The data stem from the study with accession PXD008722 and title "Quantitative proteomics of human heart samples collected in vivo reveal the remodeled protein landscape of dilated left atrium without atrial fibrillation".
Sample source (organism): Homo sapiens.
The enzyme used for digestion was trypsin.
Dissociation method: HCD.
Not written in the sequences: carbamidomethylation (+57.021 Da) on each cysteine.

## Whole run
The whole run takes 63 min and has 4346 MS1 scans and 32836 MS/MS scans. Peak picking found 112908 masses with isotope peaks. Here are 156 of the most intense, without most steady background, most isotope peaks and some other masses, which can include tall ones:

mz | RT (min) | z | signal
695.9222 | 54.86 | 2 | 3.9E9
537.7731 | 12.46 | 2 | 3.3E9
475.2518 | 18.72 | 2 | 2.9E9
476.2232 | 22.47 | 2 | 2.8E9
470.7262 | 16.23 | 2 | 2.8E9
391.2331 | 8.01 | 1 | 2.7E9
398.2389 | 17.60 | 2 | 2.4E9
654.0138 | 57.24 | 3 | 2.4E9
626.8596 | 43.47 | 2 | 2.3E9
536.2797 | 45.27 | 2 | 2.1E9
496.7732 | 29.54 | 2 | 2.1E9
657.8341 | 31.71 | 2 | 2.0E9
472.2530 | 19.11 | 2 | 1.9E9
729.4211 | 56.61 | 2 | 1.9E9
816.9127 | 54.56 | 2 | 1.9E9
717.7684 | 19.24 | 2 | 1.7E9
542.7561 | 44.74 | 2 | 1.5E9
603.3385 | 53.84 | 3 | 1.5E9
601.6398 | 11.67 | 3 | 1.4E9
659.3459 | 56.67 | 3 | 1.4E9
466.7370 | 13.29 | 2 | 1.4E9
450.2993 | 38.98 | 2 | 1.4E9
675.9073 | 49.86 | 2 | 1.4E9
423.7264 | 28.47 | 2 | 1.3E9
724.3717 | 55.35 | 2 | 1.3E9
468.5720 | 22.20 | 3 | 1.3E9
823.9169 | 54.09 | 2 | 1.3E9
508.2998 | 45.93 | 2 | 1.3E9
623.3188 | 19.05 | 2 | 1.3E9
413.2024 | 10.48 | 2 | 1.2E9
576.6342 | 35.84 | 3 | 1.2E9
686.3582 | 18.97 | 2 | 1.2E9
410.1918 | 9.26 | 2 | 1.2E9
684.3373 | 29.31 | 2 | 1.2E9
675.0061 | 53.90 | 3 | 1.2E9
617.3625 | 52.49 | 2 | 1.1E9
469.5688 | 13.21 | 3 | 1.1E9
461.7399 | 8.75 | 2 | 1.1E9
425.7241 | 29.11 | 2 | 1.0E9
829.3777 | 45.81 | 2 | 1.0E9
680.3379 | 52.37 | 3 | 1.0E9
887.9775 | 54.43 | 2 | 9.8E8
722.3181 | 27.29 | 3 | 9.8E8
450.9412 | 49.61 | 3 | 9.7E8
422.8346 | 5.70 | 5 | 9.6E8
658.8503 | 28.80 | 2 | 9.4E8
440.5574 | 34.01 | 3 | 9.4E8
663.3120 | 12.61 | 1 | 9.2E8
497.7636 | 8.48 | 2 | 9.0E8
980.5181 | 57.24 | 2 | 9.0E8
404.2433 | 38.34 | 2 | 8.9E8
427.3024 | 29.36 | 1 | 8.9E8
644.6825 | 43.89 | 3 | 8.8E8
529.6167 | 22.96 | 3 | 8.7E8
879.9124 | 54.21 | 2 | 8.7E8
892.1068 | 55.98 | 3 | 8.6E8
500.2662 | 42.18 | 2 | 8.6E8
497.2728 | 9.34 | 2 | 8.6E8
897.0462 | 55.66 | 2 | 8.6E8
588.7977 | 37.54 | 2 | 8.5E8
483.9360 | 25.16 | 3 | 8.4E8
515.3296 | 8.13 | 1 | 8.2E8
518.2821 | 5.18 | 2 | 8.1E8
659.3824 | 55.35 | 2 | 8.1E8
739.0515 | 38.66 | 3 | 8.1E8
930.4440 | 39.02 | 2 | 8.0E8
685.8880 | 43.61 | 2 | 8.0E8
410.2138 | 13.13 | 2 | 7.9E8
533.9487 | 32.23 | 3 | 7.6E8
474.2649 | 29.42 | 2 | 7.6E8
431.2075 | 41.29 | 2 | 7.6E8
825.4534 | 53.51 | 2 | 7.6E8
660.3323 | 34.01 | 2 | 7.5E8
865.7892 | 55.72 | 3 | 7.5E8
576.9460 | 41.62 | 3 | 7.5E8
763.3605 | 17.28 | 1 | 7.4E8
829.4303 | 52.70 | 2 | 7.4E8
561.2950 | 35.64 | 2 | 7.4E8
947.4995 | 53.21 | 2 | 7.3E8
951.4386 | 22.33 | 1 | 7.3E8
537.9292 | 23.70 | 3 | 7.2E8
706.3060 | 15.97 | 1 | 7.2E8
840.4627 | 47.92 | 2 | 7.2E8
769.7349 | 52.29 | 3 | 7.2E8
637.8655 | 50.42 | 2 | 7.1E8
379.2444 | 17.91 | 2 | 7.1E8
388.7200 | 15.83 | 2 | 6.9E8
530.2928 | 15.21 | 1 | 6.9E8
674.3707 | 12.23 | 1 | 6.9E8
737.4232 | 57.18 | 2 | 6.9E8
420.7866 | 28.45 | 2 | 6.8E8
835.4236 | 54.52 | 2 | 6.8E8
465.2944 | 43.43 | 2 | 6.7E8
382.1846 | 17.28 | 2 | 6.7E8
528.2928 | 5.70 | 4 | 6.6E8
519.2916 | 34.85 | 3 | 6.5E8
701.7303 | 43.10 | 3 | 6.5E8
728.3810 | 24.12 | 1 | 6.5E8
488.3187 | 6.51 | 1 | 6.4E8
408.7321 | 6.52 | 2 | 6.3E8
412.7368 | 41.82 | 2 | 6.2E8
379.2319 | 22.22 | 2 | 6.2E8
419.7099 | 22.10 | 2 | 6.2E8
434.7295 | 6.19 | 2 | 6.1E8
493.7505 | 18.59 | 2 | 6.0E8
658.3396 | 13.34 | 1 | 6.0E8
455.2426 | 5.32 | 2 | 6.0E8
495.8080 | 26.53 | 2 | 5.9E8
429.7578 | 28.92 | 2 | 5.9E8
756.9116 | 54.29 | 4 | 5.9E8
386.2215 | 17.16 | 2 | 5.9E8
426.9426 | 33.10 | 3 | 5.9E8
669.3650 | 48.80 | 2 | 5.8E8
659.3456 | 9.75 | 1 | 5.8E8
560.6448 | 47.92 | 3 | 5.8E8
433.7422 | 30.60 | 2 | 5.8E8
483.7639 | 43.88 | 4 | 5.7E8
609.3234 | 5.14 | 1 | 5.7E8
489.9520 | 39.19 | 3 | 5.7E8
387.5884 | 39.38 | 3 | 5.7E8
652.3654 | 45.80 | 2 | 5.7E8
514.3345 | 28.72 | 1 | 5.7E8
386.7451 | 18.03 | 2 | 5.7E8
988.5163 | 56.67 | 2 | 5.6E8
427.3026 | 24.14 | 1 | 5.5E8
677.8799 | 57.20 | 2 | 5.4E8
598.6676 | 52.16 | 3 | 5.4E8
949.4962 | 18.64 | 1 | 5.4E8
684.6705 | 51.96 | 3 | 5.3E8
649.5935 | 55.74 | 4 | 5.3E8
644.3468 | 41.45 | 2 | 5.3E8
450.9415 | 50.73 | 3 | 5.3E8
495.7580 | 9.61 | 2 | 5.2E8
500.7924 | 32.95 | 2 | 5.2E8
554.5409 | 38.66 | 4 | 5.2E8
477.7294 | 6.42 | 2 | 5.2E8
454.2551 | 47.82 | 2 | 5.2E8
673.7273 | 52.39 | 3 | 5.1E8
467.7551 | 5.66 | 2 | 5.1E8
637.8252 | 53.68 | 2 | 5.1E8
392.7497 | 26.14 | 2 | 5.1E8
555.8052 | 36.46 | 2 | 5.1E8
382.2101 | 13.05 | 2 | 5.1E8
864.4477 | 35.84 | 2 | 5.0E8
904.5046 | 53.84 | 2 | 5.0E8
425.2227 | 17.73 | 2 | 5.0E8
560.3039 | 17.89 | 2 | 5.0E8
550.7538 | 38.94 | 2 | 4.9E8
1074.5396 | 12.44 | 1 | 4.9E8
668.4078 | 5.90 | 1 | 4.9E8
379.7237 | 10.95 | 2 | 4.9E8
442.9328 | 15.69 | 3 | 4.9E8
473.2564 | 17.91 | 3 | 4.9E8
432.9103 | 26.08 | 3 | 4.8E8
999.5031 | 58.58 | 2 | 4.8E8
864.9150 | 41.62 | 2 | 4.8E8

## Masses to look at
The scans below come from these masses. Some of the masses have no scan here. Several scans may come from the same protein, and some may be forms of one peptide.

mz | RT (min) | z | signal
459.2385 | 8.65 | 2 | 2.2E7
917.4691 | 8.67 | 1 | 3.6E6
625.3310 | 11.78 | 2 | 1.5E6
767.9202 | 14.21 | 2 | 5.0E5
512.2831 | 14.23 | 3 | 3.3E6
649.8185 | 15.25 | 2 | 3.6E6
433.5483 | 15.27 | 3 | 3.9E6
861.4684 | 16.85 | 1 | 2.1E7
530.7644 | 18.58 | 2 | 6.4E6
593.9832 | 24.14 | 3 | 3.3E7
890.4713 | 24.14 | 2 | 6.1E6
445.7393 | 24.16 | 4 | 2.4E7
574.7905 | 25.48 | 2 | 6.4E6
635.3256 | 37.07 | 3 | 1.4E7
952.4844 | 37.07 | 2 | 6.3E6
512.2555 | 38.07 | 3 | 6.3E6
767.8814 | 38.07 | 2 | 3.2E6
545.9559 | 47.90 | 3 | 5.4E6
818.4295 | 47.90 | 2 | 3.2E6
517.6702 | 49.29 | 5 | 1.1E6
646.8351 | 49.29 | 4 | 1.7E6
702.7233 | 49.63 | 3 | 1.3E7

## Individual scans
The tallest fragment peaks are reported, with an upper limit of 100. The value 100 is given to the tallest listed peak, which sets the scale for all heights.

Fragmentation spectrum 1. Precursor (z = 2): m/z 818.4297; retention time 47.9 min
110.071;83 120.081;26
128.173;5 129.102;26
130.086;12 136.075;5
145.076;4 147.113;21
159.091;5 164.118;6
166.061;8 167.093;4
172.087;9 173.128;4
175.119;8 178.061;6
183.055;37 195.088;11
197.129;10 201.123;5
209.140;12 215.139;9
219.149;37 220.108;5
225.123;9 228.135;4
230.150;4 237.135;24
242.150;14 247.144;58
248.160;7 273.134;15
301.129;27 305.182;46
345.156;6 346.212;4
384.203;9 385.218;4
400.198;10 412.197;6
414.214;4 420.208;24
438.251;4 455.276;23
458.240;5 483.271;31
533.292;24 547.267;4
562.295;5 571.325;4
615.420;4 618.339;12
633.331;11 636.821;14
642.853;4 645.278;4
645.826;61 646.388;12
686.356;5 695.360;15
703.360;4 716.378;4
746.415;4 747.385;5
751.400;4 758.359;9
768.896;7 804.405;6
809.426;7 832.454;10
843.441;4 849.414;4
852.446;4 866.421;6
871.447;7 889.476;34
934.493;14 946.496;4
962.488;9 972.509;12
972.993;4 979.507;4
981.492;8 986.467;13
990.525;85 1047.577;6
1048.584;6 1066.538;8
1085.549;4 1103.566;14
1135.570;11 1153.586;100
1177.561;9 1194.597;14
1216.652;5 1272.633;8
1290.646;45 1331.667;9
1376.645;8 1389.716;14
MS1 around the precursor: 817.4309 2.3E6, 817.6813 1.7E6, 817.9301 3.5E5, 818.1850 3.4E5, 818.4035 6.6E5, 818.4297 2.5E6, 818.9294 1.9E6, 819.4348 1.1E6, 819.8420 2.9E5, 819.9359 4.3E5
Match: VFVHYTGWLLDGTK
Estimated probability: 99%
Alternatives: none found
Protein: Peptidyl-prolyl cis-trans isomerase FKBP4 (FKBP4, Q02790)
Ion assignments: 110.071 is imm H | 120.081 is imm F | 129.102 is y1-H2O | 130.086 is y1-NH3 | 136.075 is imm Y | 147.113 is y1 | 159.091 is imm W | 209.140 is int. VH-CO | 219.149 is a2 | 230.150 is y2-H2O | 237.135 is int. VH | 247.144 is b2 | 248.160 is y2 | 273.134 is int. HY-CO | 301.129 is int. HY | 305.182 is y3 | 345.156 is int. TGW | 346.212 is b3 | 384.203 is int. FVH | 400.198 is int. VHY | 420.208 is y4 | 455.276 is a4 | 458.240 is int. TGWL | 483.271 is b4 | 533.292 is y5 | 547.267 is int. FVHY | 636.821 is y11-H2O++ | 645.826 is y11++ | 686.356 is y12-H2O++ | 695.360 is y12++ | 747.385 is b6 | 768.896 is y13++ | 804.405 is b7 | 809.426 is parent-H2O++ | 832.454 is y7 | 889.476 is y8 | 972.509 is y9-H2O | 990.525 is y9 | 1085.549 is b9-H2O | 1103.566 is b9 | 1135.570 is y10-H2O | 1153.586 is y10 | 1216.652 is b10 | 1272.633 is y11-H2O | 1290.646 is y11 | 1331.667 is b11 | 1389.716 is y12

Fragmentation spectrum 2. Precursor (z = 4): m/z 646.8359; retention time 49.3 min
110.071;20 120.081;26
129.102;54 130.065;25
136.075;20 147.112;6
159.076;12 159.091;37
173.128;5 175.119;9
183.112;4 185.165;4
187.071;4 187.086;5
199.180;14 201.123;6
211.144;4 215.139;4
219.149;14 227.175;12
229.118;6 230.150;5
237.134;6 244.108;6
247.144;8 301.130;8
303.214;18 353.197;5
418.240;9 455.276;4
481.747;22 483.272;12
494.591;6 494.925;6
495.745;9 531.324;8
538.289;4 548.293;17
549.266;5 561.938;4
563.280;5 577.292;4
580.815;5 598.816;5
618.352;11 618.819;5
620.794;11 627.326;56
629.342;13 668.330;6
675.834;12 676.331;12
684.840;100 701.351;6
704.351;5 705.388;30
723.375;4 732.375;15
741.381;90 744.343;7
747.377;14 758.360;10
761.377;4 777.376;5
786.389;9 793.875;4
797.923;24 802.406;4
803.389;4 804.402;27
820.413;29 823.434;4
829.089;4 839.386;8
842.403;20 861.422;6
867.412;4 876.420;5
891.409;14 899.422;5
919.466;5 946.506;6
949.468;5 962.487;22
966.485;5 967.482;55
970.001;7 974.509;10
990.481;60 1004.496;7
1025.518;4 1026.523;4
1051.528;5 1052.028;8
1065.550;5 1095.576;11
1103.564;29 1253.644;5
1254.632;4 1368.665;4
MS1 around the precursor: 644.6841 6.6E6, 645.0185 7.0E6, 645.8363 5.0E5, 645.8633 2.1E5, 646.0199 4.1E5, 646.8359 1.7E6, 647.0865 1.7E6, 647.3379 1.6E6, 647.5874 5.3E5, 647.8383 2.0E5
Against scan 1, this peptide measures about 948.47 Da heavier. Recurring here: that scan's b2, b4, b6, b7, b9 and y1. Moved by the same mass: scan 1's y3 to 1253.644 (y11 here), y4 to 1368.665 (y12 here).
Match: VFVHYTGWLLDGTKFDSSLDRK
Estimated probability: 99%
Alternatives: none found
Protein: Peptidyl-prolyl cis-trans isomerase FKBP4 (FKBP4, Q02790)
Ion assignments: 110.071 is imm H | 120.081 is imm F | 129.102 is y1-H2O | 136.075 is imm Y | 147.112 is y1 | 159.076 is int. TG | 159.091 is imm W | 173.128 is int. SL-CO | 183.112 is int. SL-H2O | 199.180 is int. LL-CO | 201.123 is int. SL | 219.149 is a2 | 227.175 is int. LL | 229.118 is int. LD | 230.150 is int. TK | 237.134 is int. VH | 244.108 is int. GW | 247.144 is b2 | 301.130 is int. HY | 303.214 is y2 | 353.197 is y6++ | 418.240 is y3 | 455.276 is a4 | 483.272 is b4 | 494.591 is y13+++ | 494.925 is y13+++ 13C | 495.745 is b8++ | 531.324 is y4 | 548.293 is y9++ | 598.816 is y10++ | 618.352 is y5 | 618.819 is y11-NH3++ | 627.326 is y11++ | 675.834 is y12-H2O++ | 676.331 is y12-NH3++ | 684.840 is y12++ | 701.351 is y18+++ | 705.388 is y6 | 732.375 is y13-H2O++ | 741.381 is y13++ | 747.377 is b6 | 761.377 is b20+++ | 786.389 is b7-H2O | 797.923 is y14++ | 802.406 is y7-H2O | 803.389 is y7-NH3 | 804.402 is b7 | 820.413 is y7 | 829.089 is y21+++ | 919.466 is y16++ | 949.468 is y8-H2O | 962.487 is a8 | 967.482 is y8 | 970.001 is y17++ | 990.481 is b8 | 1051.528 is y18++ | 1052.028 is y18++ 13C | 1095.576 is y9 | 1103.564 is b9 | 1253.644 is y11 | 1368.665 is y12

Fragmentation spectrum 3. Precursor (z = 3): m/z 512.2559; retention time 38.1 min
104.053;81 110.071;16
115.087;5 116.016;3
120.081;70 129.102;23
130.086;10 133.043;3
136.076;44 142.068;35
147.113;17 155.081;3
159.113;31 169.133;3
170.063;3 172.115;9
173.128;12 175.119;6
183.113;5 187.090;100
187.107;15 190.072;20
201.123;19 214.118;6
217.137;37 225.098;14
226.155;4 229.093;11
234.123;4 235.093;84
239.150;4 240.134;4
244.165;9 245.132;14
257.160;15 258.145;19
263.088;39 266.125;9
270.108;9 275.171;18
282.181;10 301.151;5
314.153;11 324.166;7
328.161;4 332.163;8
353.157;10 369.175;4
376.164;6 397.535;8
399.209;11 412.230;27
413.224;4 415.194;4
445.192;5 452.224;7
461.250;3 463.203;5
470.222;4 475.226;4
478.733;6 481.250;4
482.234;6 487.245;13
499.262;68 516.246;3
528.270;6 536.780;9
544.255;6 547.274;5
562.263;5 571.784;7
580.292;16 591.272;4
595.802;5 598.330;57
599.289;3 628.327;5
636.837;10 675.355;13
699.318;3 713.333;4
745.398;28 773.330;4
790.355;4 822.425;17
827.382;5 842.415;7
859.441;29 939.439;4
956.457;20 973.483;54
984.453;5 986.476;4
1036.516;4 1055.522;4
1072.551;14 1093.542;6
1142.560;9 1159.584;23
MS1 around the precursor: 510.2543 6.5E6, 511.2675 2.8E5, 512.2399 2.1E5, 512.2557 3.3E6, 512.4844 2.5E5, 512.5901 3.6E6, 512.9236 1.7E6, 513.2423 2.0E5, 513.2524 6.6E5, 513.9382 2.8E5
Match: MMLSVNNFVSHQK
Estimated probability: 99%
Alternatives: none found
Protein: Nebulin-related-anchoring protein (NRAP, Q86VF7)
Ion assignments: 104.053 is imm M | 110.071 is imm H | 120.081 is imm F | 129.102 is y1-H2O | 130.086 is y1-NH3 | 147.113 is y1 | 159.113 is int. SV-CO | 173.128 is int. LS-CO | 183.113 is int. LS-H2O | 187.107 is int. SV | 201.123 is int. LS | 214.118 is int. VN | 217.137 is int. ML-CO | 225.098 is int. SH | 229.093 is int. NN | 235.093 is a2 | 245.132 is int. ML | 257.160 is y2-H2O | 258.145 is y2-NH3 | 263.088 is b2 | 266.125 is int. HQ | 275.171 is y2 | 301.151 is int. SVN | 314.153 is int. MLS-H2O | 324.166 is int. VSH | 328.161 is int. VNN | 332.163 is int. MLS | 353.157 is int. SHQ | 376.164 is int. NNF | 412.230 is y3 | 415.194 is int. SVNN | 445.192 is b4-H2O | 452.224 is int. VSHQ | 463.203 is b4 | 475.226 is int. VNNF | 478.733 is y8-NH3++ | 481.250 is y4-H2O | 482.234 is y4-NH3 | 487.245 is y8++ | 499.262 is y4 | 528.270 is y9-NH3++ | 536.780 is y9++ | 571.784 is y10-NH3++ | 580.292 is y10++ | 598.330 is y5 | 628.327 is y11-NH3++ | 636.837 is y11++ | 745.398 is y6 | 773.330 is b7-NH3 | 790.355 is b7 | 842.415 is y7-NH3 | 859.441 is y7 | 956.457 is y8-NH3 | 973.483 is y8 | 1055.522 is y9-NH3 | 1072.551 is y9 | 1142.560 is y10-NH3 | 1159.584 is y10

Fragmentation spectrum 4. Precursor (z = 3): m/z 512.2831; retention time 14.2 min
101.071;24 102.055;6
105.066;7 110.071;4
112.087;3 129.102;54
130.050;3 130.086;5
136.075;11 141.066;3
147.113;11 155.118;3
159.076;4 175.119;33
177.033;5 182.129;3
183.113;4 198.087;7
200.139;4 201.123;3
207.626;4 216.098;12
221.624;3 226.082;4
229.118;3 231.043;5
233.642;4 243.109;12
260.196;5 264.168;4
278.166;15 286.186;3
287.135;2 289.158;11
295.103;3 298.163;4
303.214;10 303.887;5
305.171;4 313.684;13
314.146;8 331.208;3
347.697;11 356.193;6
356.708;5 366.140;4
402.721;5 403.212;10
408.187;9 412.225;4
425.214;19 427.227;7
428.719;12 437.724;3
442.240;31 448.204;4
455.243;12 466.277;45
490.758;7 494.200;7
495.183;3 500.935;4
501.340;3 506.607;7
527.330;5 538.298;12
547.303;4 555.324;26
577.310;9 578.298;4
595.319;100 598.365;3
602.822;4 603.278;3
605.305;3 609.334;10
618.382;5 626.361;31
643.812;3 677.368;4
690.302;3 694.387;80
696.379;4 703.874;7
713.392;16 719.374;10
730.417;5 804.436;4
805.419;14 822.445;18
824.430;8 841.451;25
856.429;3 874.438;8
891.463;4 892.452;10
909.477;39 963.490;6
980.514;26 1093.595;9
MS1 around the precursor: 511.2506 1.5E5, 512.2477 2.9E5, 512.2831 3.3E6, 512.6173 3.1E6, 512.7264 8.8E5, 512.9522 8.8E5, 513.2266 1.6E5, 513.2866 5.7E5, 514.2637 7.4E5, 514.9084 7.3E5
Match: KANQLASQVEYKR
Estimated probability: 99%
Alternatives: none found
Protein: Nebulin-related-anchoring protein (NRAP, Q86VF7)
Ion assignments: 101.071 is imm Q | 102.055 is imm E | 112.087 is imm R-NH3 | 136.075 is imm Y | 141.066 is int. AS-H2O | 159.076 is int. AS | 175.119 is y1 | 182.129 is b2-H2O | 183.113 is b2-NH3 | 198.087 is int. SQ-H2O | 200.139 is b2 | 201.123 is int. VE-CO | 216.098 is int. SQ | 221.624 is b4++ | 229.118 is int. VE | 233.642 is y3++ | 243.109 is int. NQ | 278.166 is b5++ | 286.186 is a3 | 287.135 is int. ASQ | 289.158 is y4-H2O++ | 298.163 is y4++ | 303.214 is y2 | 305.171 is b6-NH3++ | 313.684 is b6++ | 314.146 is int. ANQ | 347.697 is y5++ | 356.193 is int. NQL | 402.721 is y6-H2O++ | 403.212 is y6-NH3++ | 412.225 is b8-H2O++ | 425.214 is b4-NH3 | 427.227 is int. ANQL | 442.240 is b4 | 455.243 is y7++ | 466.277 is y3 | 490.758 is y8++ | 506.607 is parent-NH3+++ | 527.330 is a5 | 538.298 is b5-NH3 | 547.303 is y9++ | 555.324 is b5 | 577.310 is y4-H2O | 578.298 is y4-NH3 | 595.319 is y4 | 598.365 is a6 | 602.822 is y10-NH3++ | 609.334 is b6-NH3 | 626.361 is b6 | 694.387 is y5 | 703.874 is y12++ | 713.392 is b7 | 804.436 is y6-H2O | 805.419 is y6-NH3 | 822.445 is y6 | 824.430 is b8-NH3 | 841.451 is b8 | 891.463 is y7-H2O | 892.452 is y7-NH3 | 909.477 is y7 | 963.490 is y8-NH3 | 980.514 is y8 | 1093.595 is y9

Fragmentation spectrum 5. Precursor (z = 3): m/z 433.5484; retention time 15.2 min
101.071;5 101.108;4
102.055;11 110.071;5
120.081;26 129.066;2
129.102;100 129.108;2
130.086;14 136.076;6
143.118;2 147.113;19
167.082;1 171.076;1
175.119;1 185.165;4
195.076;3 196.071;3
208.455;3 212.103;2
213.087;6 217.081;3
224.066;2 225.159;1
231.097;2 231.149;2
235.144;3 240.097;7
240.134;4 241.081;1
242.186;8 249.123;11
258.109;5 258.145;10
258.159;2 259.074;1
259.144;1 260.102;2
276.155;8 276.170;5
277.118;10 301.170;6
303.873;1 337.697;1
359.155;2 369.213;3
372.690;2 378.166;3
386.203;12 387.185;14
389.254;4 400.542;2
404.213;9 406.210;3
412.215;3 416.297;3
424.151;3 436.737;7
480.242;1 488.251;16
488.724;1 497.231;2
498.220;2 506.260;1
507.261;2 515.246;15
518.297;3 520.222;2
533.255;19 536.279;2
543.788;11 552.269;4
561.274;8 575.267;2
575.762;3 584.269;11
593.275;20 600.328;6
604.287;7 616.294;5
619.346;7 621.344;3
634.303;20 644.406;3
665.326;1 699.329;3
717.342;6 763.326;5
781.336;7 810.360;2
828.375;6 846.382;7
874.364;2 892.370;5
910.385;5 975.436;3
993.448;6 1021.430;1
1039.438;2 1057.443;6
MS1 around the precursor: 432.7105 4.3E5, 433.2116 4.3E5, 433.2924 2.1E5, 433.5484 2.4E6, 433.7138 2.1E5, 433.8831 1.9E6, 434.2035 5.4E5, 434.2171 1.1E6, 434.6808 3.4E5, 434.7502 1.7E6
Match: LKFEM[Oxidation]TEQEK
Estimated probability: 99%
Alternatives: none found
Protein: Sarcolemmal membrane-associated protein (SLMAP, Q14BN4)
Ion assignments: 101.071 is imm Q | 101.108 is imm K | 102.055 is imm E | 120.081 is imm F | 129.102 is y1-H2O | 130.086 is y1-NH3 | 147.113 is y1 | 225.159 is b2-NH3 | 242.186 is b2 | 258.145 is y2-H2O | 276.155 is y2 | 359.155 is int. TEQ | 386.203 is y3-H2O | 387.185 is y3-NH3 | 389.254 is b3 | 404.213 is y3 | 412.215 is parent-CH4SO+++ | 424.151 is int. FEM[Oxidation] | 515.246 is y4-H2O | 518.297 is b4 | 520.222 is y8-H2O++ | 533.255 is y4 | 561.274 is y9-CH4SO++ | 584.269 is y9-H2O++ | 593.275 is y9++ | 616.294 is y5-H2O | 634.303 is y5 | 665.326 is b5 | 717.342 is y6-CH4SO | 763.326 is y6-H2O | 781.336 is y6 | 846.382 is y7-CH4SO | 892.370 is y7-H2O | 910.385 is y7 | 993.448 is y8-CH4SO | 1039.438 is y8-H2O | 1057.443 is y8

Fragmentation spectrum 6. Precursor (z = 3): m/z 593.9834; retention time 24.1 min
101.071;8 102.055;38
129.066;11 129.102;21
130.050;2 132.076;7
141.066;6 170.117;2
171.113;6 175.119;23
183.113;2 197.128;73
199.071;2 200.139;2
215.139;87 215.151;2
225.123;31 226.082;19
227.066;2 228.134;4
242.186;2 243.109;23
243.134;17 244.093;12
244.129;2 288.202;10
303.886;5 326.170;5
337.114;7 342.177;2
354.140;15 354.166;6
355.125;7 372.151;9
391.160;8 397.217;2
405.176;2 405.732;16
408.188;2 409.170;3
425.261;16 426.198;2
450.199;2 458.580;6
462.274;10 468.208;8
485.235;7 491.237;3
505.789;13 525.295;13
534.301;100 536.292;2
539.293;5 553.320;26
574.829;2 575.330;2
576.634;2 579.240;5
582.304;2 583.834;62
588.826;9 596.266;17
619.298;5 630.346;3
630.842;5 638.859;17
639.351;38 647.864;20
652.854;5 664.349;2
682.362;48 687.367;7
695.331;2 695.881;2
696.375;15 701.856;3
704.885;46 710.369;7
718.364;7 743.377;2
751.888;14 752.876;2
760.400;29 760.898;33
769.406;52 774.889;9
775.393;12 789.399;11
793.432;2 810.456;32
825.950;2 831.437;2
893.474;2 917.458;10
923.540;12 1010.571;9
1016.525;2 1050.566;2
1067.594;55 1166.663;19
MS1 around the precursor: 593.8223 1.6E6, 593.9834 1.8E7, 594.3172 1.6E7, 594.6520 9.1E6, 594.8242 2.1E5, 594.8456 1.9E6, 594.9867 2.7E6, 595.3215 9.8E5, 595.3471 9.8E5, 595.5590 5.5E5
Match: ELENQVGSLKEQHLR
Estimated probability: 99%
Alternatives: none found
Protein: Sarcolemmal membrane-associated protein (SLMAP, Q14BN4)
Ion assignments: 101.071 is imm Q | 102.055 is a1 | 175.119 is y1 | 200.139 is int. QV-CO | 215.139 is a2 | 225.123 is b2-H2O | 226.082 is int. EN-H2O | 228.134 is int. QV | 242.186 is int. LK | 243.109 is int. NQ | 243.134 is b2 | 244.093 is int. EN | 244.129 is int. VGS | 288.202 is y2 | 342.177 is int. NQV | 354.140 is int. ENQ-H2O | 354.166 is b3-H2O | 372.151 is int. ENQ | 397.217 is y6-NH3++ | 405.732 is y6++ | 425.261 is y3 | 462.274 is y7++ | 468.208 is b4-H2O | 485.235 is int. LENQ | 505.789 is y8++ | 525.295 is y9-H2O++ | 534.301 is y9++ | 536.292 is y4-NH3 | 553.320 is y4 | 574.829 is y10-H2O++ | 575.330 is y10-H2O++ 13C | 583.834 is y10++ | 596.266 is b5-H2O | 638.859 is y11-H2O++ | 639.351 is y11-NH3++ | 647.864 is y11++ | 664.349 is y5-H2O | 682.362 is y5 | 695.331 is b6-H2O | 695.881 is y12-H2O++ | 696.375 is y12-NH3++ | 704.885 is y12++ | 760.400 is y13-H2O++ | 760.898 is y13-NH3++ | 769.406 is y13++ | 793.432 is y6-NH3 | 810.456 is y6 | 825.950 is y14++ | 923.540 is y7 | 1010.571 is y8 | 1050.566 is y9-NH3 | 1067.594 is y9 | 1166.663 is y10
Likely also present: VAVQAVQAMNR (2+, m/z 593.82): 171.113 is b2 | 491.237 is y4 | 619.298 is y5 | 718.364 is y6 | 789.399 is y7 | 917.458 is y8 | 1016.525 is y9

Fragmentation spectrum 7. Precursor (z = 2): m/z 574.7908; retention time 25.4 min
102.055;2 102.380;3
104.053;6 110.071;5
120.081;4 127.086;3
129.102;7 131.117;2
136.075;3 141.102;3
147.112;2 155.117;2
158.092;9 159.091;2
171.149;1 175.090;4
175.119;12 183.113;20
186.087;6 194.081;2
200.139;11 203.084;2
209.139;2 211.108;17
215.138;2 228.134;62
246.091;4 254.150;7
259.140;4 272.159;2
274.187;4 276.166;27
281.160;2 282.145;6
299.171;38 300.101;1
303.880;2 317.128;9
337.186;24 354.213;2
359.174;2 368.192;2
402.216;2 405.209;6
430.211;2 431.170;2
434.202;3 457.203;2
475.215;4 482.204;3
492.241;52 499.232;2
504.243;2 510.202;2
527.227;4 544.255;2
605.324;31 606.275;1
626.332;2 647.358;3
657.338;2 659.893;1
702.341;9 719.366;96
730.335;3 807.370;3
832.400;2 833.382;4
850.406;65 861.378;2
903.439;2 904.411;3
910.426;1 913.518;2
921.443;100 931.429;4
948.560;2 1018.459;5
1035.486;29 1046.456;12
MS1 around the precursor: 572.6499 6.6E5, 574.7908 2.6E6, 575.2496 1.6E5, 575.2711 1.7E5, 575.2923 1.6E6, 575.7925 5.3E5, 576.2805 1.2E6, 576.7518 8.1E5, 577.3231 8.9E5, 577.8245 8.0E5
Match: LNAMNISETR
Estimated probability: 99%
Alternatives: none found
Protein: Nebulin-related-anchoring protein (NRAP, Q86VF7)
Ion assignments: 102.055 is imm E | 104.053 is imm M | 158.092 is y1-NH3 | 175.090 is int. AM-CO | 175.119 is y1 | 186.087 is int. NA | 200.139 is a2 | 203.084 is int. AM | 211.108 is b2-NH3 | 228.134 is b2 | 246.091 is int. MN | 259.140 is y2-NH3 | 276.166 is y2 | 281.160 is b3-H2O | 282.145 is b3-NH3 | 299.171 is b3 | 317.128 is int. NAM | 359.174 is int. MNI | 402.216 is a4 | 405.209 is y3 | 430.211 is b4 | 431.170 is int. NAMN | 475.215 is y4-NH3 | 492.241 is y4 | 527.227 is b5-NH3 | 544.255 is b5 | 605.324 is y5 | 657.338 is b6 | 702.341 is y6-NH3 | 719.366 is y6 | 832.400 is y7-H2O | 833.382 is y7-NH3 | 850.406 is y7 | 903.439 is y8-H2O | 904.411 is y8-NH3 | 921.443 is y8 | 1018.459 is y9-NH3 | 1035.486 is y9

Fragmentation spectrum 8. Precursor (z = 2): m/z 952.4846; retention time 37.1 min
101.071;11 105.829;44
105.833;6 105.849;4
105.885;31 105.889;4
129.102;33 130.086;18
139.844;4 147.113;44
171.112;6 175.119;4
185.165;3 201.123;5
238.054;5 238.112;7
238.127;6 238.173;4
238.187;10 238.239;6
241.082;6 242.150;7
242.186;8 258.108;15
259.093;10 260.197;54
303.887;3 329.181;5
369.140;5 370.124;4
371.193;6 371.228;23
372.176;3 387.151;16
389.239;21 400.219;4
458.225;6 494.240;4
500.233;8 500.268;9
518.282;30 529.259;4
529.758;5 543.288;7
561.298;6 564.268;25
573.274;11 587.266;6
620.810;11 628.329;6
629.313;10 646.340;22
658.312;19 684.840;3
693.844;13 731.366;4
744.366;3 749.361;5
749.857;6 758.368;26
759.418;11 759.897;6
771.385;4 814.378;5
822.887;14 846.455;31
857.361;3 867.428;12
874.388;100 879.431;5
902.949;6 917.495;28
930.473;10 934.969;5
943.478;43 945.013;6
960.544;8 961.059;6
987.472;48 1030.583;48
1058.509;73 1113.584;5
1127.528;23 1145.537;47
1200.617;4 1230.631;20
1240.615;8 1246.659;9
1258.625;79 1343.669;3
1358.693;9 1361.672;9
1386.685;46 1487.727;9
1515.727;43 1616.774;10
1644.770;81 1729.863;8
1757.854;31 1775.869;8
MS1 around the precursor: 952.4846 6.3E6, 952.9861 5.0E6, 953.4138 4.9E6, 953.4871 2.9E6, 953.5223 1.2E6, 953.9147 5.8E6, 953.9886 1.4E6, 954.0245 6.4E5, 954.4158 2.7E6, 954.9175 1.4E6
Match: VASERDTDIASLQEELK
Estimated probability: 99%
Alternatives: none found
Protein: Sarcolemmal membrane-associated protein (SLMAP, Q14BN4)
Ion assignments: 101.071 is imm Q | 129.102 is y1-H2O | 130.086 is y1-NH3 | 147.113 is y1 | 171.112 is b2 | 201.123 is int. SL | 241.082 is int. EE-H2O | 242.150 is int. LQ | 242.186 is y2-H2O | 258.108 is int. QE | 259.093 is int. EE | 260.197 is y2 | 329.181 is int. SLQ | 369.140 is int. QEE-H2O | 371.193 is int. LQE | 371.228 is y3-H2O | 372.176 is int. EEL | 387.151 is int. QEE | 389.239 is y3 | 400.219 is int. ASLQ | 458.225 is int. SLQE | 494.240 is b9++ | 500.233 is int. LQEE | 500.268 is y4-H2O | 518.282 is y4 | 529.758 is b10++ | 543.288 is b5 | 564.268 is b11-H2O++ | 573.274 is b11++ | 620.810 is b12-H2O++ | 628.329 is y5-H2O | 629.313 is y5-NH3 | 646.340 is y5 | 658.312 is b6 | 684.840 is b13-H2O++ | 693.844 is b13++ | 749.361 is b14-H2O++ | 749.857 is b14-NH3++ | 758.368 is b14++ | 759.418 is y6 | 814.378 is b15-NH3++ | 822.887 is b15++ | 846.455 is y7 | 857.361 is b8-NH3 | 867.428 is y15++ | 874.388 is b8 | 879.431 is b16++ | 902.949 is y16++ | 917.495 is y8 | 943.478 is parent-H2O++ | 987.472 is b9 | 1030.583 is y9 | 1058.509 is b10 | 1127.528 is b11-H2O | 1145.537 is b11 | 1230.631 is a12 | 1240.615 is b12-H2O | 1246.659 is y11 | 1258.625 is b12 | 1343.669 is y12-H2O | 1358.693 is a13 | 1361.672 is y12 | 1386.685 is b13 | 1487.727 is a14 | 1515.727 is b14 | 1616.774 is a15 | 1644.770 is b15 | 1729.863 is a16 | 1757.854 is b16

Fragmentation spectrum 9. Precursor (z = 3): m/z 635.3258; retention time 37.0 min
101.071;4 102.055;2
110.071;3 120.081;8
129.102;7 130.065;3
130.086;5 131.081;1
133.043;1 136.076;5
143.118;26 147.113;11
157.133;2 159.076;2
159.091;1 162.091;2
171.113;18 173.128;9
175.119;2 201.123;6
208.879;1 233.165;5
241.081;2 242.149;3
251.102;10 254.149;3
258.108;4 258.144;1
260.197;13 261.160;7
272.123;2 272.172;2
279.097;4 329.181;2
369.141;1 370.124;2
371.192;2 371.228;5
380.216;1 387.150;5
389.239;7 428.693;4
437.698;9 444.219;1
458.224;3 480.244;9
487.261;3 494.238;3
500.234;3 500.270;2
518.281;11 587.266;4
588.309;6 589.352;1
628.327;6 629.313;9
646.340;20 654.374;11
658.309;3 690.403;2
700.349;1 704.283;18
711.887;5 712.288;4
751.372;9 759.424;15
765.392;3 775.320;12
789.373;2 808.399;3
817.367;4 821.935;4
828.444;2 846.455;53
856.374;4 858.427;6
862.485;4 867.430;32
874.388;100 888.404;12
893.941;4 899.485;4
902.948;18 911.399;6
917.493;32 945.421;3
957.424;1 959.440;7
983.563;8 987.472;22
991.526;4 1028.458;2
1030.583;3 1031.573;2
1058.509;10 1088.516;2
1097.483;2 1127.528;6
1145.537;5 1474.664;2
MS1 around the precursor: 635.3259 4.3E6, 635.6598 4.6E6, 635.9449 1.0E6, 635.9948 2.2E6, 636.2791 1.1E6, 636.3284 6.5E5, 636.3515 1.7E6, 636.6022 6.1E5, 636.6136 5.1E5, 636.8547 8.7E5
Same neutral mass as scan 8, at another charge and at about the same time. The peaks in common include scan 8's y4, y5, y6, y7, y8, y9, y15++ and y16++.
Match: VASERDTDIASLQEELK
Estimated probability: 99%
Alternatives: none found
Protein: Sarcolemmal membrane-associated protein (SLMAP, Q14BN4)
Ion assignments: 101.071 is imm Q | 102.055 is imm E | 129.102 is y1-H2O | 130.086 is y1-NH3 | 131.081 is int. AS-CO | 143.118 is a2 | 147.113 is y1 | 159.076 is int. AS | 171.113 is b2 | 173.128 is int. SL-CO | 201.123 is int. SL | 242.149 is int. LQ | 258.108 is int. QE | 258.144 is b3 | 260.197 is y2 | 329.181 is int. SLQ | 369.141 is int. QEE-H2O | 371.192 is int. LQE | 371.228 is y3-H2O | 380.216 is y6++ | 387.150 is int. QEE | 389.239 is y3 | 428.693 is b8-H2O++ | 437.698 is b8++ | 444.219 is int. ASER | 458.224 is int. SLQE | 494.238 is b9++ | 500.234 is int. LQEE | 500.270 is y4-H2O | 518.281 is y4 | 628.327 is y5-H2O | 646.340 is y5 | 658.309 is b6 | 759.424 is y6 | 828.444 is y7-H2O | 846.455 is y7 | 856.374 is b8-H2O | 858.427 is y15-H2O++ | 867.430 is y15++ | 874.388 is b8 | 893.941 is y16-H2O++ | 899.485 is y8-H2O | 902.948 is y16++ | 917.493 is y8 | 987.472 is b9 | 1030.583 is y9 | 1058.509 is b10 | 1127.528 is b11-H2O | 1145.537 is b11
Likely also present: NPDGDVGGPWCYTTNPR (3+, m/z 635.95): 175.119 is y1 | 272.172 is y2 | 487.261 is y4 | 588.309 is y5 | 712.288 is b8 | 751.372 is y6 | 911.399 is y7 | 1097.483 is y8

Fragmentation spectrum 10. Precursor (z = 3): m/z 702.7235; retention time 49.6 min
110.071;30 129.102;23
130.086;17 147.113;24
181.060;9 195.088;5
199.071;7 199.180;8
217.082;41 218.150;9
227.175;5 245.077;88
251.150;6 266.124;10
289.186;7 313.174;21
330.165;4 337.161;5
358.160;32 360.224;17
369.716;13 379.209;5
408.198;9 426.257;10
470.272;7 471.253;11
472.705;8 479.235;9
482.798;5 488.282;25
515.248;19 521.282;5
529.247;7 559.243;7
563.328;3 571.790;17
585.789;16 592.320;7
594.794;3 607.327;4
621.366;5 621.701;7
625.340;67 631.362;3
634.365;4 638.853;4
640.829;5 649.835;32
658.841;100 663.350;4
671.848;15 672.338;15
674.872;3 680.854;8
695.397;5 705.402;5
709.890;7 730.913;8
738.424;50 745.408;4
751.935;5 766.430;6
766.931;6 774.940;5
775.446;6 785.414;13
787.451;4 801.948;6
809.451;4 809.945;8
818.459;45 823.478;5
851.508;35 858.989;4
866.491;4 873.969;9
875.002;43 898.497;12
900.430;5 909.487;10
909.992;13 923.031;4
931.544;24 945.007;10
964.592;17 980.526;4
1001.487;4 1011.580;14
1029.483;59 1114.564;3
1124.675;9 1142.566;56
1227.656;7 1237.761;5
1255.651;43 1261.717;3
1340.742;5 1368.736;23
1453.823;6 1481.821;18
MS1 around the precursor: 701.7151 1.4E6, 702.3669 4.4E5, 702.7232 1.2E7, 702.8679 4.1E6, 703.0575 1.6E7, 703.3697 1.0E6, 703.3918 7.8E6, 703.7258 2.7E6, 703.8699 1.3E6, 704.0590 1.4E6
Match: DELLSARDEILLLHQAAAK
Estimated probability: 99%
Alternatives: none found
Protein: Sarcolemmal membrane-associated protein (SLMAP, Q14BN4)
Ion assignments: 110.071 is imm H | 129.102 is y1-H2O | 130.086 is y1-NH3 | 147.113 is y1 | 199.180 is int. LL-CO | 217.082 is a2 | 218.150 is y2 | 227.175 is int. LL | 245.077 is b2 | 251.150 is int. LH | 266.124 is int. HQ | 289.186 is y3 | 313.174 is y6++ | 330.165 is a3 | 337.161 is int. HQA | 358.160 is b3 | 360.224 is y4 | 369.716 is y7++ | 379.209 is int. LHQ | 408.198 is int. HQAA | 426.257 is y8++ | 482.798 is y9++ | 488.282 is y5 | 515.248 is b9++ | 571.790 is b10++ | 621.366 is y17+++ | 621.701 is y17+++ 13C | 625.340 is y6 | 730.913 is y13-NH3++ | 738.424 is y7 | 766.430 is y14-NH3++ | 766.931 is y14-NH3++ 13C | 774.940 is y14++ | 775.446 is y14++ 13C | 785.414 is b7 | 809.451 is y15-H2O++ | 809.945 is b14++ | 818.459 is y15++ | 851.508 is y8 | 866.491 is y16-NH3++ | 873.969 is b15++ | 875.002 is y16++ | 909.487 is b16++ | 909.992 is b16++ 13C | 923.031 is y17-NH3++ | 931.544 is y17++ | 945.007 is b17++ | 964.592 is y9 | 980.526 is b18++ | 1001.487 is a9 | 1029.483 is b9 | 1114.564 is a10 | 1142.566 is b10 | 1227.656 is a11 | 1255.651 is b11 | 1340.742 is a12 | 1368.736 is b12 | 1453.823 is a13 | 1481.821 is b13

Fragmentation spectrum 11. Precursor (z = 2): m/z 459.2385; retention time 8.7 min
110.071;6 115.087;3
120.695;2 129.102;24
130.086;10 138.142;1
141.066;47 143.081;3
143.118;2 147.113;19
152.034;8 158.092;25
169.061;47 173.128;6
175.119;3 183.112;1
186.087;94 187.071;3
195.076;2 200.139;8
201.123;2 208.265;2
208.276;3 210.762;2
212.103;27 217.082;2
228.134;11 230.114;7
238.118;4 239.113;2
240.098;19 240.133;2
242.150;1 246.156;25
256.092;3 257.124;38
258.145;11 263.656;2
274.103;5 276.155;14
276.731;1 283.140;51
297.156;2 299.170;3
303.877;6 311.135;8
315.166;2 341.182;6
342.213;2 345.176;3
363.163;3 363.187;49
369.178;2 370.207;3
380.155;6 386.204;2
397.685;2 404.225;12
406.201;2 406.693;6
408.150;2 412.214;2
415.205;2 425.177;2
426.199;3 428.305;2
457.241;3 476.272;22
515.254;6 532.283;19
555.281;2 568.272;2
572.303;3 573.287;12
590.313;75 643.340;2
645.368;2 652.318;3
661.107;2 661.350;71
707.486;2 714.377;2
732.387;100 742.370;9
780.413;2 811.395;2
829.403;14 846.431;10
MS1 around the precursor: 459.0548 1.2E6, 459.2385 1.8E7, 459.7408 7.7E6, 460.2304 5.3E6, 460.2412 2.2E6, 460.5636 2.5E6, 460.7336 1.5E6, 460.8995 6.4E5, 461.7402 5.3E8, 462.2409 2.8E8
Match: ANAANLSEK
Estimated probability: 99%
Alternatives: none found
Protein: Nebulin-related-anchoring protein (NRAP, Q86VF7)
Ion assignments: 115.087 is int. AA-CO | 129.102 is y1-H2O | 130.086 is y1-NH3 | 143.081 is int. AA | 147.113 is y1 | 158.092 is a2 | 169.061 is b2-NH3 | 173.128 is int. LS-CO | 183.112 is int. LS-H2O | 186.087 is b2 | 200.139 is int. NL-CO | 201.123 is int. LS | 217.082 is int. SE | 228.134 is int. NL | 239.113 is b3-H2O | 240.098 is b3-NH3 | 257.124 is b3 | 258.145 is y2-H2O | 276.155 is y2 | 297.156 is int. NLS-H2O | 299.170 is int. ANL | 311.135 is b4-NH3 | 315.166 is int. NLS | 345.176 is y3-H2O | 363.187 is y3 | 370.207 is int. AANL | 386.204 is int. ANLS | 415.205 is y8-NH3++ | 425.177 is b5-NH3 | 476.272 is y4 | 572.303 is y5-H2O | 573.287 is y5-NH3 | 590.313 is y5 | 643.340 is y6-H2O | 661.350 is y6 | 714.377 is y7-H2O | 732.387 is y7 | 829.403 is y8-NH3 | 846.431 is y8

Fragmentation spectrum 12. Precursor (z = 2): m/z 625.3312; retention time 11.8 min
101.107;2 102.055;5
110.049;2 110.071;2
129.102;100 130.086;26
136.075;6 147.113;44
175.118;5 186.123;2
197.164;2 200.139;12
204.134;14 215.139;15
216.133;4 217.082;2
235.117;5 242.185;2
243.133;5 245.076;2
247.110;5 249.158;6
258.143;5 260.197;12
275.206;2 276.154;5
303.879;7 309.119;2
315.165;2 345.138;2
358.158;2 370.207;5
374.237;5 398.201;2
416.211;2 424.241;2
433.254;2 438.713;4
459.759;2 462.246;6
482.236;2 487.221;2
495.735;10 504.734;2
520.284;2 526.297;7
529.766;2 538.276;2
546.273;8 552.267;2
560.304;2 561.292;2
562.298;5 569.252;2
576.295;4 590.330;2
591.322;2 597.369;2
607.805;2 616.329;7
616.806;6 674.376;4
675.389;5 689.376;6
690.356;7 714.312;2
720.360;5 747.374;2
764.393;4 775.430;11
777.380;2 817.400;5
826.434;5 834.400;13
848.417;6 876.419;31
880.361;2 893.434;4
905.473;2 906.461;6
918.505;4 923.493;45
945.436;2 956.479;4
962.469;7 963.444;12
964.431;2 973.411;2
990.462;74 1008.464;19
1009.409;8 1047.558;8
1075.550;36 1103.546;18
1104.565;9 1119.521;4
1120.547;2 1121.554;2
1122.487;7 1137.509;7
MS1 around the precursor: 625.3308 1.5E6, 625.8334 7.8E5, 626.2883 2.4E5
Match: LYREQGENIK
Estimated probability: 99%
Alternatives: none found
Protein: Nebulin-related-anchoring protein (NRAP, Q86VF7)
Ion assignments: 101.107 is imm K | 102.055 is imm E | 129.102 is y1-H2O | 130.086 is y1-NH3 | 136.075 is imm Y | 147.113 is y1 | 242.185 is y2-H2O | 249.158 is a2 | 260.197 is y2 | 374.237 is y3 | 433.254 is b3 | 438.713 is b7++ | 487.221 is b8-NH3++ | 495.735 is b8++ | 560.304 is y5 | 562.298 is b4 | 616.329 is parent-H2O++ | 690.356 is b5 | 747.374 is b6 | 817.400 is y7 | 876.419 is b7 | 956.479 is y8-NH3 | 962.469 is a8 | 990.462 is b8 | 1075.550 is a9 | 1103.546 is b9

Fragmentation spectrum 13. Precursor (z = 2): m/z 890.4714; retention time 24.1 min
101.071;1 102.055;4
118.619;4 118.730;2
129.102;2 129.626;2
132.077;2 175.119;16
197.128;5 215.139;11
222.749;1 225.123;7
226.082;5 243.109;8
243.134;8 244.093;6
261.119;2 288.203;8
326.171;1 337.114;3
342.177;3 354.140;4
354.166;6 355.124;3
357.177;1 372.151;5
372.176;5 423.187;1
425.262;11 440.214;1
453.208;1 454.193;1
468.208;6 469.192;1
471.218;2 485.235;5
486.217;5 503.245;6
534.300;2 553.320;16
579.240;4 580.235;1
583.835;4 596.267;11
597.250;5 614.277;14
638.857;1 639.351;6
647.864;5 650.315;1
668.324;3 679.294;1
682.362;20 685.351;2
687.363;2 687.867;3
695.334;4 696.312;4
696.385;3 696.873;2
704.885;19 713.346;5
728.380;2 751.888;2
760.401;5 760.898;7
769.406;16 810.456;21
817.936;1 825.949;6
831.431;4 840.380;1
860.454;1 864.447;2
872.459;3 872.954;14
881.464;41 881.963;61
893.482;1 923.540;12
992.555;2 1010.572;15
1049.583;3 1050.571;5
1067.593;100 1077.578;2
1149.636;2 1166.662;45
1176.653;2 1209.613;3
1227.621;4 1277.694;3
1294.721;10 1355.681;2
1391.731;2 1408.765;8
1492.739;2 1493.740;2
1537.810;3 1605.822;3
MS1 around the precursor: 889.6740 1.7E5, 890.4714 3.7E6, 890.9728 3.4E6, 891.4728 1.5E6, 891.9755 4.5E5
The same neutral mass as scan 6, at another charge and at about the same time. Shared peaks include scan 6's y9, y9++, y10, y10++, y11++, y12++, y13++ and y14++.
Match: ELENQVGSLKEQHLR
Estimated probability: 99%
Alternatives: none found
Protein: Sarcolemmal membrane-associated protein (SLMAP, Q14BN4)
Ion assignments: 101.071 is imm Q | 102.055 is a1 | 175.119 is y1 | 215.139 is a2 | 225.123 is b2-H2O | 226.082 is int. EN-H2O | 243.109 is int. NQ | 243.134 is b2 | 244.093 is int. EN | 288.203 is y2 | 342.177 is int. NQV | 354.140 is int. ENQ-H2O | 354.166 is b3-H2O | 357.177 is int. LEN | 372.151 is int. ENQ | 372.176 is b3 | 425.262 is y3 | 468.208 is b4-H2O | 469.192 is b4-NH3 | 471.218 is int. ENQV | 485.235 is int. LENQ | 486.217 is b4 | 534.300 is y9++ | 553.320 is y4 | 583.835 is y10++ | 596.267 is b5-H2O | 597.250 is b5-NH3 | 614.277 is b5 | 638.857 is y11-H2O++ | 639.351 is y11-NH3++ | 647.864 is y11++ | 682.362 is y5 | 685.351 is a6 | 695.334 is b6-H2O | 696.312 is b6-NH3 | 704.885 is y12++ | 713.346 is b6 | 760.401 is y13-H2O++ | 760.898 is y13-NH3++ | 769.406 is y13++ | 810.456 is y6 | 825.949 is y14++ | 840.380 is b8-NH3 | 881.464 is parent-H2O++ | 881.963 is parent-NH3++ | 923.540 is y7 | 992.555 is y8-H2O | 1010.572 is y8 | 1049.583 is y9-H2O | 1050.571 is y9-NH3 | 1067.593 is y9 | 1149.636 is y10-NH3 | 1166.662 is y10 | 1209.613 is b11-H2O | 1227.621 is b11 | 1277.694 is y11-NH3 | 1294.721 is y11 | 1355.681 is b12 | 1391.731 is y12-NH3 | 1408.765 is y12 | 1492.739 is b13 | 1493.740 is b13 13C | 1537.810 is y13 | 1605.822 is b14

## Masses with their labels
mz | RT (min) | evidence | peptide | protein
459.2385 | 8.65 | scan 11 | ANAANLSEK | NRAP
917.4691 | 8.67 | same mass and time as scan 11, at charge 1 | ANAANLSEK | NRAP
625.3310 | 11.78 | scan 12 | LYREQGENIK | NRAP
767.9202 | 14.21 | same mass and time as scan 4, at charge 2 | KANQLASQVEYKR | NRAP
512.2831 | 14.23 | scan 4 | KANQLASQVEYKR | NRAP
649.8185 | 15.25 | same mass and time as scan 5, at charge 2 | LKFEM[Oxidation]TEQEK | SLMAP
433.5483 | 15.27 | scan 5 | LKFEM[Oxidation]TEQEK | SLMAP
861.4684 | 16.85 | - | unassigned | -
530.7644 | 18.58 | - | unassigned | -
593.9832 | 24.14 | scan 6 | ELENQVGSLKEQHLR | SLMAP
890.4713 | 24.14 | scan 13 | ELENQVGSLKEQHLR | SLMAP
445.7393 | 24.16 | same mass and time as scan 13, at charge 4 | ELENQVGSLKEQHLR | SLMAP
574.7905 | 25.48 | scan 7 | LNAMNISETR | NRAP
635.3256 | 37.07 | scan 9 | VASERDTDIASLQEELK | SLMAP
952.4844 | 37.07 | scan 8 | VASERDTDIASLQEELK | SLMAP
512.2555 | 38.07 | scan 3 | MMLSVNNFVSHQK | NRAP
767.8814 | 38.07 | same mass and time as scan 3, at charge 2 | MMLSVNNFVSHQK | NRAP
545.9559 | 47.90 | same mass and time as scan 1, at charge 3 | VFVHYTGWLLDGTK | FKBP4
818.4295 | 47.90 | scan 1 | VFVHYTGWLLDGTK | FKBP4
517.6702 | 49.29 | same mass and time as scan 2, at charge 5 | VFVHYTGWLLDGTKFDSSLDRK | FKBP4
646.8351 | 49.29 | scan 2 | VFVHYTGWLLDGTKFDSSLDRK | FKBP4
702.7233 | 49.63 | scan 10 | DELLSARDEILLLHQAAAK | SLMAP

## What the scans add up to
- Scans 1 and 2: 2 peptides of Peptidyl-prolyl cis-trans isomerase FKBP4 (FKBP4, Q02790). These scans cover residues 53-74 of its 459 residues.
- Scans 3, 4, 7, 11 and 12: 5 peptides of Nebulin-related-anchoring protein (NRAP, Q86VF7). These scans cover residues 38-50, 183-195, 776-784, 993-1002 and 1019-1028 of its 1730 residues.
- Scans 5, 6, 8, 9, 10 and 13: 4 peptides of Sarcolemmal membrane-associated protein (SLMAP, Q14BN4). These scans cover residues 575-610, 717-731 and 766-775 of its 828 residues.